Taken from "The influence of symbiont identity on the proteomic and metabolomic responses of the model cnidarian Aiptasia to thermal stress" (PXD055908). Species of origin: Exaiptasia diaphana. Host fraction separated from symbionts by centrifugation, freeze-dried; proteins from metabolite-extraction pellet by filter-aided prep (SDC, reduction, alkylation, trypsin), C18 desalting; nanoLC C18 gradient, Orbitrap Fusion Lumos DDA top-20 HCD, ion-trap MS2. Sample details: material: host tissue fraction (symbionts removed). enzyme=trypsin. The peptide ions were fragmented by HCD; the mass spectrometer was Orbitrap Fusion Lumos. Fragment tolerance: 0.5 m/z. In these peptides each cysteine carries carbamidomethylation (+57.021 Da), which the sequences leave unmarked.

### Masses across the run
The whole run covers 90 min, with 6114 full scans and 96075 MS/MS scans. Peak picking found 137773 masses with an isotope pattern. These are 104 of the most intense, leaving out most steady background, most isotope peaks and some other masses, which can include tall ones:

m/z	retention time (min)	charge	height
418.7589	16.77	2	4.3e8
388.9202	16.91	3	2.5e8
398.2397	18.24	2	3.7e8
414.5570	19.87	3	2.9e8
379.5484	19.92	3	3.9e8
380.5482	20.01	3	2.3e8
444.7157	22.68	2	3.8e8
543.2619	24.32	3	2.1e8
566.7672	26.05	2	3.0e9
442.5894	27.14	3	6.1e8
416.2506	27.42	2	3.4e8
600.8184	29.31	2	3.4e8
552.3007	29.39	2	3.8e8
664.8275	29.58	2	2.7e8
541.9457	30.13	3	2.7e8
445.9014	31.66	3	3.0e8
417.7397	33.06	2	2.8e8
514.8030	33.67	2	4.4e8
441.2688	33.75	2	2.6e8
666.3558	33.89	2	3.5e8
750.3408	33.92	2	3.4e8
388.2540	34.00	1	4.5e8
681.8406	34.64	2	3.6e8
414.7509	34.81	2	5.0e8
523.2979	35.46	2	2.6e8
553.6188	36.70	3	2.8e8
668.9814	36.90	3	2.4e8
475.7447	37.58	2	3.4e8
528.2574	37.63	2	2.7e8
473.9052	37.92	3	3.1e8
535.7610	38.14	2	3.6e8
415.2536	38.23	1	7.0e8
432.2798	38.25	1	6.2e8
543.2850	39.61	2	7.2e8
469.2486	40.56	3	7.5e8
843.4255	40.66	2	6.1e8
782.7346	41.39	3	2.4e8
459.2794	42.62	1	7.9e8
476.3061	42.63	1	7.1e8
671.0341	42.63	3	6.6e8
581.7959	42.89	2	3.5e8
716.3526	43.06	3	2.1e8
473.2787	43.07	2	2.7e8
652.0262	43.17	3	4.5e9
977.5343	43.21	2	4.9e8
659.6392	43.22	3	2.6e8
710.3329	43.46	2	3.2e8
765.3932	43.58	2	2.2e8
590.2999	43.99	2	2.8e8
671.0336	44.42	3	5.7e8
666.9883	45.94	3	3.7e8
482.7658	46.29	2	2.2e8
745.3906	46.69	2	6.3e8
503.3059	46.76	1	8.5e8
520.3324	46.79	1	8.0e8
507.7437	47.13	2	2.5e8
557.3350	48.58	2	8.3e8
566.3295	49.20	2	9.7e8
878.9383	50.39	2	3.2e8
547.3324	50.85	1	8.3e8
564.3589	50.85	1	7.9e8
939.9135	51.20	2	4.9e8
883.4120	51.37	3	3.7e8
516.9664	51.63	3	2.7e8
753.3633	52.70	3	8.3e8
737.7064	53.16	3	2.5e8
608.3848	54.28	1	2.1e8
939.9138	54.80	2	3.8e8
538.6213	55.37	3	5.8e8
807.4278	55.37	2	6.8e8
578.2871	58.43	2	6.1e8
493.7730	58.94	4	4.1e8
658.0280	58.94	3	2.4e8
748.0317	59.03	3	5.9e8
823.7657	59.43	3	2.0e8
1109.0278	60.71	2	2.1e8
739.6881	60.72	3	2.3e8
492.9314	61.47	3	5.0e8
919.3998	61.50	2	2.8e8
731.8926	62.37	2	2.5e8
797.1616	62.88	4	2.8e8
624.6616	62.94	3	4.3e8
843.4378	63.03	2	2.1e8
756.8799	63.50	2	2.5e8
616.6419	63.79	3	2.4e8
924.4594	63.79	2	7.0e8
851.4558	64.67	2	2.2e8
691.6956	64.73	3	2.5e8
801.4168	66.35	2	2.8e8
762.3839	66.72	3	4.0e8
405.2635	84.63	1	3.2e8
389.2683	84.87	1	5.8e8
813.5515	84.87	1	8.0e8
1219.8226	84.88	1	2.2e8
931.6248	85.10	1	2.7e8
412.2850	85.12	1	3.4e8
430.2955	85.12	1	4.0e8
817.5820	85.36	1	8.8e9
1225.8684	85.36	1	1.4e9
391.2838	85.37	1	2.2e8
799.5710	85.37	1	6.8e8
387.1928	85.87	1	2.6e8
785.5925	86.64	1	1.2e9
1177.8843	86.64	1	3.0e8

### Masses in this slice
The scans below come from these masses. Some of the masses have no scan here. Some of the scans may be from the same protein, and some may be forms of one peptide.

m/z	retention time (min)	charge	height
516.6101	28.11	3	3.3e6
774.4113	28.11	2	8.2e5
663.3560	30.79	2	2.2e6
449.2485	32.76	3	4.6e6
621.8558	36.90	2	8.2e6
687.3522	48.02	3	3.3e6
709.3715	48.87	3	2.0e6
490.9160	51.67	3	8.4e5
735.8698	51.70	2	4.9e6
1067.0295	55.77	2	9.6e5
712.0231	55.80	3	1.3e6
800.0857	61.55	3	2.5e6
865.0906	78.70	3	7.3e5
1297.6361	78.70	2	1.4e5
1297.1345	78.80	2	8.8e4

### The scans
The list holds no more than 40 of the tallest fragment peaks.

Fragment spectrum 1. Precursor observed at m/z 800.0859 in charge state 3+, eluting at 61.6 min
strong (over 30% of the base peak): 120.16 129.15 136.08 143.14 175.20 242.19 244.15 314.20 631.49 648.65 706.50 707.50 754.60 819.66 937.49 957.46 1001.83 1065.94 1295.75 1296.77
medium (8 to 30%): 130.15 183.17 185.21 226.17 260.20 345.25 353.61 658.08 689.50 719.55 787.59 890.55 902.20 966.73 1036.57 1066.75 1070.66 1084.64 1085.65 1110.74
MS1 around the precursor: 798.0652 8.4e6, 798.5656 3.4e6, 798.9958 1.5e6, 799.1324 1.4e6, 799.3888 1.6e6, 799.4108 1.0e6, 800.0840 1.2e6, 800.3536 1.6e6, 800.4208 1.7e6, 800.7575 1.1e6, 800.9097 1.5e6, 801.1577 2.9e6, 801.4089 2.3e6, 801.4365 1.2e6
ID: GDPTDLYEIVPDSKNPNIGLIK 60%
What each peak is: Imm-Y 136.08, y12^2 648.65, y12 1295.75, y7 or y14^2 754.60, y1-H2O 129.15, a3 or y2-H2O 242.19, y12 isotope 1296.77, y17^2 957.46, y2 260.20, b12^2 658.08, b10-H2O 1085.65

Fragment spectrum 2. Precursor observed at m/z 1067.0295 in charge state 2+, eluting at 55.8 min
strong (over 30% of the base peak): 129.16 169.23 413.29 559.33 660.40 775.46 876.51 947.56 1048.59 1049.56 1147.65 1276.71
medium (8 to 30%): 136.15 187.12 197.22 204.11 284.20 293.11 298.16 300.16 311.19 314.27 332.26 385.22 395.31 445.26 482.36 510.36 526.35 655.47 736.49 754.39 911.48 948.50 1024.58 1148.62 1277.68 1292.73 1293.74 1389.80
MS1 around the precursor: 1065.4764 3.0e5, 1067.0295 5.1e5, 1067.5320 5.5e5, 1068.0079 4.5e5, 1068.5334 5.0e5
ID: ETTPVSELEVTATDTGGLQGK 99%
What each peak is: y11 1048.59, y12 1147.65, y10 947.56, y11 isotope 1049.56, y13 1276.71, y7 660.40, y9 876.51, y6 559.33, y1-H2O 129.16, y8 775.46, y13 isotope 1277.68, y3 or b3 332.26, y14 1389.80, y3-H2O or b3-H2O 314.27, y2 204.11, y12 isotope 1148.62, b5-H2O 510.36, y10 isotope 948.50, y4 445.26, y2-NH3 187.12

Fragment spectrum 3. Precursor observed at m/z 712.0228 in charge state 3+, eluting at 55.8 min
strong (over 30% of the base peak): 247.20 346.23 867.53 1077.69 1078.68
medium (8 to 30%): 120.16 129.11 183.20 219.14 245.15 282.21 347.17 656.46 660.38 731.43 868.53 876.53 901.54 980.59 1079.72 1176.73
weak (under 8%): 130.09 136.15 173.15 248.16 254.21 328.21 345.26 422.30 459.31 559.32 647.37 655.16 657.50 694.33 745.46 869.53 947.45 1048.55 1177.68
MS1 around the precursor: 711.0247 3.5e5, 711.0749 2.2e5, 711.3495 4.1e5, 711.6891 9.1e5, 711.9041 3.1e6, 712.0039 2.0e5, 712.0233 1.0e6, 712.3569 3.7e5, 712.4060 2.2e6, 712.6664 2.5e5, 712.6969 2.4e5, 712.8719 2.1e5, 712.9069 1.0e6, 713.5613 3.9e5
ID: ETTPVSELEVTATDTGGLQGK selected as M+1 85%
What each peak is: y1-H2O 129.11, y9 876.53, y18^2 or b18^2 901.54, y7 660.38, y10 947.45, y6 559.32, y11 1048.55

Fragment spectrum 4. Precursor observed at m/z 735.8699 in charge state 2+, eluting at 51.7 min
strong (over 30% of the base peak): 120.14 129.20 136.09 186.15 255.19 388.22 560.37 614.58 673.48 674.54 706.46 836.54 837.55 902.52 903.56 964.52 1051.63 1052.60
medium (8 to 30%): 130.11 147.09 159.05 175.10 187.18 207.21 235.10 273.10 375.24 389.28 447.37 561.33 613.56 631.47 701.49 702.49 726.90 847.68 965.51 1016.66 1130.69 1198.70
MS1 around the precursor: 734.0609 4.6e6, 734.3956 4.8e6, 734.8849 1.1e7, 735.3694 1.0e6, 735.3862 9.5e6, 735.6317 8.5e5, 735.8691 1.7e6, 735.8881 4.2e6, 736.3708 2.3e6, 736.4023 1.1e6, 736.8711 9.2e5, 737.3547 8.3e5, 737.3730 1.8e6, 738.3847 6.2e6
ID: ANSFSQYLLNSAR 99%
What each peak is: y9 1051.63, y7 836.54, y9 isotope 1052.60, y6 673.48, Imm-Y 136.09, y5 560.37, Imm-F 120.14, y8 964.52, b2 186.15, y7 isotope 837.55, b3-H2O 255.19, y6 isotope 674.54, parent-H2O^2 726.90, b3 273.10, y1 175.10, y10 1198.70, y4 447.37, y8 isotope 965.51, y5 isotope 561.33

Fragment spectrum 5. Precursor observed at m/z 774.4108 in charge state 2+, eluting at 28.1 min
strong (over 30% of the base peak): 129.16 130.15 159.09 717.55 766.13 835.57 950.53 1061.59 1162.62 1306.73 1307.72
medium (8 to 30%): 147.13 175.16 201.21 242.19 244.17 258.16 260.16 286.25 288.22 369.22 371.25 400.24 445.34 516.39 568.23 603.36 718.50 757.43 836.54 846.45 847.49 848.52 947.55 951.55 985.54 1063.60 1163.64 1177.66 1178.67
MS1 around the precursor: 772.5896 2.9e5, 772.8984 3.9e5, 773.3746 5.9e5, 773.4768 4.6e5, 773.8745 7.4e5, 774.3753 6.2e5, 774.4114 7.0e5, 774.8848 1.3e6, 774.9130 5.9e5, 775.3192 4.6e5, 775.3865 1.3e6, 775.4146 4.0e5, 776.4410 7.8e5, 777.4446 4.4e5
ID: IKENIDNAQFVTR 99%
What each peak is: y8 950.53, y7 835.57, y11 1306.73, y11 isotope 1307.72, y10 1177.66, y8 isotope 951.55, y10 isotope 1178.67, y2-H2O 258.16, b2 242.19, y1 175.16, b3 371.25, y9 1063.60, y7 isotope 836.54

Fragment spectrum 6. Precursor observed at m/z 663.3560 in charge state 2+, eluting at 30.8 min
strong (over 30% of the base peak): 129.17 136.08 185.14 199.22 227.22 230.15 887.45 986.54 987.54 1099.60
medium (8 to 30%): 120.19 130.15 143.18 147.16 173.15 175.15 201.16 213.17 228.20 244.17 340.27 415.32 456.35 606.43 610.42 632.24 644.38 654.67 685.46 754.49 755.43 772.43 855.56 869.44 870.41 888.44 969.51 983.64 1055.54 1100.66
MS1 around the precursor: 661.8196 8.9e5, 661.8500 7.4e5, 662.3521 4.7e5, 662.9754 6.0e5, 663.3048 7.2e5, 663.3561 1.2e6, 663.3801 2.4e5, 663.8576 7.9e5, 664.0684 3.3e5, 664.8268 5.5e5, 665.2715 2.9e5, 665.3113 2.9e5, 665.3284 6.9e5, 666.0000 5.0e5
ID: ILIVDQNDNGPK 99%
What each peak is: b2 227.22, a2 199.22, y9 986.54, y8 887.45, y1-H2O 129.17, y10 1099.60, y9 isotope 987.54, y1 147.16, y8-H2O 869.44, y8 isotope 888.44, y7 772.43, y4 415.32, y6 644.38, y10 isotope 1100.66, y7-NH3 755.43, y7-H2O 754.49, parent-H2O^2 654.67, b3 340.27, y2 244.17, y9-NH3 969.51

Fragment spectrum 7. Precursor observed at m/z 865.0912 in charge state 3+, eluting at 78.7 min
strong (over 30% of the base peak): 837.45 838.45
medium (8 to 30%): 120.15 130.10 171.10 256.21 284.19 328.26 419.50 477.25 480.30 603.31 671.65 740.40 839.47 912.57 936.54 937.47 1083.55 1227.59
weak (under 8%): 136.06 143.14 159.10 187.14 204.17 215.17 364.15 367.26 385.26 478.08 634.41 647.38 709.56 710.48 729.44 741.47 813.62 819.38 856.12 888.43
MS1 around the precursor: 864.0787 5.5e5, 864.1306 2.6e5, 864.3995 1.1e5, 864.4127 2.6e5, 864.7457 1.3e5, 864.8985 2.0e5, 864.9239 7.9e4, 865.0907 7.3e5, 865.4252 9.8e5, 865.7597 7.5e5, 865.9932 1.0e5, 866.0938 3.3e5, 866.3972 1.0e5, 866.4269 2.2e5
ID: AVITIDDVNDNGPWFVPPYFEGK 90%
What each peak is: y7 837.45, y7 isotope 838.45, y6 740.40, Imm-F 120.15, y7^2 419.50, y8 936.54, b2 171.10, b3 284.19, y4 480.30, y9 1083.55, a3 256.21, y1-NH3 130.10, y8 isotope 937.47, b12 1227.59, b4 385.26, y2 204.17, y2-NH3 187.14, b7-H2O 710.48, Imm-Y 136.06, b4-H2O 367.26, Imm-W 159.10, y7-H2O 819.38, y6 isotope 741.47, a2 143.14

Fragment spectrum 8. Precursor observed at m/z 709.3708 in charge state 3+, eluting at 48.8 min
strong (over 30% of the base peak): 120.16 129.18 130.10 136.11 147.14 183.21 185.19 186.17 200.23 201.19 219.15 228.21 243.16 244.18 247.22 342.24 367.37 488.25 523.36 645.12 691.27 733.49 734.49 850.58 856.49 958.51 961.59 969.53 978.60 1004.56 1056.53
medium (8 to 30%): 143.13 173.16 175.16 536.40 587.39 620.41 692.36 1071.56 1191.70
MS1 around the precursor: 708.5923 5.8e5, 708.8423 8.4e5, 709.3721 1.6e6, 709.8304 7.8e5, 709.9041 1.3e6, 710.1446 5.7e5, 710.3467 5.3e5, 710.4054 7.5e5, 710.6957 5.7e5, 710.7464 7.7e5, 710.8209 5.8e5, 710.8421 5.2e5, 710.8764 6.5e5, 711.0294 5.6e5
ID: NKYPSTGPYIDGVPIYNVK selected as M+1 90%
What each peak is: y1-H2O 129.18, y6 733.49, Imm-Y 136.11, y6 isotope 734.49, y6^2 367.37, y1 147.14, y2-H2O 228.21, y3-H2O 342.24, y9 1004.56, b2 243.16, b6 691.27, y4 523.36

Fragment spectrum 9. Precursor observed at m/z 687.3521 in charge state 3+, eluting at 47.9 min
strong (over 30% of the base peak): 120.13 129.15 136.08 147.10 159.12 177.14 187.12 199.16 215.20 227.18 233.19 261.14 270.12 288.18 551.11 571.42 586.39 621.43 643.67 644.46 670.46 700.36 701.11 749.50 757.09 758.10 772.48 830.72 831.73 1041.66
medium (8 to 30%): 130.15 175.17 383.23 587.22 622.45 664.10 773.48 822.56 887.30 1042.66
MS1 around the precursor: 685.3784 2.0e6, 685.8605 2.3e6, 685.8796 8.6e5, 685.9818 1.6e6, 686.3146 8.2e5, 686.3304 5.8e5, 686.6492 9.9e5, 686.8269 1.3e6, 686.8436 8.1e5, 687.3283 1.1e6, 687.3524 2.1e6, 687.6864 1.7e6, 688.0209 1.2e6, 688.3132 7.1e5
ID: DATIFILDGNNHKPEFTK 99%
What each peak is: y14^2 830.72, b3 288.18, b2 187.12, y13^2 757.09, y1-H2O 129.15, b3-H2O 270.12, y5 621.43, Imm-F 120.13, a2 159.12, y10^2 586.39, y12^2 700.36, y6 749.50, y1 147.10, b4-H2O 383.23, y15^2 887.30, y5 isotope 622.45

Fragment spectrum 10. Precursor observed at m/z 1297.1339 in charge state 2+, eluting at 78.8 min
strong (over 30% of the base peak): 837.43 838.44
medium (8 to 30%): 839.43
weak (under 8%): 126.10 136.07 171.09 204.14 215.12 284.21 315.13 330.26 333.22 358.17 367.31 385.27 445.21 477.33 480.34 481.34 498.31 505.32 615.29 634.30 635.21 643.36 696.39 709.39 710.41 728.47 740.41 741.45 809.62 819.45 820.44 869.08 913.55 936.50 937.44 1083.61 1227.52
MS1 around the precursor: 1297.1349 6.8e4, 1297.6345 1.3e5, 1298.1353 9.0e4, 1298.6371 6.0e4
Same neutral mass as scan 7, at another charge and at about the same time. Shared peaks include that scan's b3, b4, b12, y2, y6, y7, y8 and y9.
ID: AVITIDDVNDNGPWFVPPYFEGK 99%
What each peak is: y7 837.43, y7 isotope 838.44, y6 740.41, b4-H2O 367.31, y7-H2O 819.45, y8 936.50, b4 385.27, y2 204.14, y8 isotope 937.44, y6 isotope 741.45, y5 643.36, b3 284.21, b2 171.09, y3 333.22, b12 1227.52, b7 728.47, a9 913.55, y9 1083.61, Imm-Y 136.07, b5 498.31

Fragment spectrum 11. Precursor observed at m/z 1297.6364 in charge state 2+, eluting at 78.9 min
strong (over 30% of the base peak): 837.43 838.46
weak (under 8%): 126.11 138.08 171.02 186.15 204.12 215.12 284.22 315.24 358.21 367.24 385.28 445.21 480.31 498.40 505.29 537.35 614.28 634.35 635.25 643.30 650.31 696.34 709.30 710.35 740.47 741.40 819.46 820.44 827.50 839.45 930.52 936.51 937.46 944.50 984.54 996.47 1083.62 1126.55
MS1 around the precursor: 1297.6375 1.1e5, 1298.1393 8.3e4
ID: AVITIDDVNDNGPWFVPPYFEGK selected as M+1 99%
What each peak is: y7 837.43, y7 isotope 838.46, y7-H2O 819.46, y6 740.47, b4-H2O 367.24, y8 936.51, y2 204.12, b4 385.28, y6 isotope 741.40, b3 284.22, y3-H2O 315.24, y8 isotope 937.46, b5 498.40, y9 1083.62, b2 171.02, y2-H2O 186.15, b8 827.50, y5 643.30

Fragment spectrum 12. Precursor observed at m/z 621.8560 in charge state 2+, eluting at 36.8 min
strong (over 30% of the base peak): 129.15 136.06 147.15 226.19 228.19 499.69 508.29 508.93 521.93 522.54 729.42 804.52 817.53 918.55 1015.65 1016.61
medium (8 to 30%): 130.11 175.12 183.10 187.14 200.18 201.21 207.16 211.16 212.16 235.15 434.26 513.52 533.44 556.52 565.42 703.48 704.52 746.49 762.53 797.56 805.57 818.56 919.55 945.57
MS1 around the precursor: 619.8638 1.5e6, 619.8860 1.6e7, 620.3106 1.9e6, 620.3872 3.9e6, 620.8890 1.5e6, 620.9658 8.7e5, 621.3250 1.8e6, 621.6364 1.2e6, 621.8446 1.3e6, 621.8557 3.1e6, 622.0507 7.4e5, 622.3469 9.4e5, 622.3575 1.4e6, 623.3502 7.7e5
ID: INPNTGLVSSLK 99%
What each peak is: y10 1015.65, y10^2 508.29, y10 isotope 1016.61, y1-H2O 129.15, y8 804.52, y9 918.55, b2 228.19, y1 147.15, y7 703.48, y4 434.26, y5 533.44, b2-NH3 211.16, a2 200.18, y11-H2O^2 556.52, y8 isotope 805.57, y11^2 565.42, y7 isotope 704.52, y9 isotope 919.55

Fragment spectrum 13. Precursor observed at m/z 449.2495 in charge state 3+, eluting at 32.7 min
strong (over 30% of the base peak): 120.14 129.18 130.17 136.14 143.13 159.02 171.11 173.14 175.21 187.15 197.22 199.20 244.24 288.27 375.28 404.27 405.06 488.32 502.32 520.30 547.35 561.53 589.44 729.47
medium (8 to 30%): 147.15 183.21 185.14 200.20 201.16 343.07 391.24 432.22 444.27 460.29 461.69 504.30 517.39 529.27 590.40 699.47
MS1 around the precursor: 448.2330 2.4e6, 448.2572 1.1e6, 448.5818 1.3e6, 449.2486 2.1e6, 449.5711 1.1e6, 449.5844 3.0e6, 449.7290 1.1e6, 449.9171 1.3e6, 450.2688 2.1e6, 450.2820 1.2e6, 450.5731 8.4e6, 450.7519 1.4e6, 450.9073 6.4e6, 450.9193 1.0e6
ID: DTDKSPLTITVR 85%
What each peak is: y5 589.44, y3 375.28, y1 175.21, y4 488.32, b5 547.35, y8^2 444.27, y5 isotope 590.40, b4 460.29, b5-H2O 529.27

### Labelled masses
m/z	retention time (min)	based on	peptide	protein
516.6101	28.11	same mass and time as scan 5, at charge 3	IKENIDNAQFVTR	Uncharacterized protein (A0A913X787)
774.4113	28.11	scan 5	IKENIDNAQFVTR	Uncharacterized protein (A0A913X787)
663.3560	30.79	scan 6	ILIVDQNDNGPK	Uncharacterized protein (A0A913X787)
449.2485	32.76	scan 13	DTDKSPLTITVR	Uncharacterized protein (A0A913X787)
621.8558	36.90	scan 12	INPNTGLVSSLK	Uncharacterized protein (A0A913X787)
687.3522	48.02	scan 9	DATIFILDGNNHKPEFTK	Uncharacterized protein (A0A913X787)
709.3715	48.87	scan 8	NKYPSTGPYIDGVPIYNVK selected as M+1	Uncharacterized protein (A0A913X787)
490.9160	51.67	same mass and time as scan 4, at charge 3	ANSFSQYLLNSAR	Uncharacterized protein (A0A913X787)
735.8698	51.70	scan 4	ANSFSQYLLNSAR	Uncharacterized protein (A0A913X787)
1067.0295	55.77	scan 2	ETTPVSELEVTATDTGGLQGK	Uncharacterized protein (A0A913X787)
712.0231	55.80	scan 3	ETTPVSELEVTATDTGGLQGK selected as M+1	Uncharacterized protein (A0A913X787)
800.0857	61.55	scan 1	GDPTDLYEIVPDSKNPNIGLIK (uncertain)	Uncharacterized protein (A0A913X787), if the peptide is right
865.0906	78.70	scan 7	AVITIDDVNDNGPWFVPPYFEGK	Uncharacterized protein (A0A913X787)
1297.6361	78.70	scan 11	AVITIDDVNDNGPWFVPPYFEGK selected as M+1	Uncharacterized protein (A0A913X787)
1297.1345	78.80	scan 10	AVITIDDVNDNGPWFVPPYFEGK	Uncharacterized protein (A0A913X787)

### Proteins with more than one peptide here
- Scans 2, 3, 4, 5, 6, 7, 8, 9, 10, 11, 12 and 13: 9 peptides of Uncharacterized protein (A0A913X787). These scans cover residues 2618-2629, 2896-2907, 2912-2923, 2937-2954, 3130-3150, 3153-3188, 3817-3829 and 4074-4092 of its 4433 residues. Scan 1 may belong here too.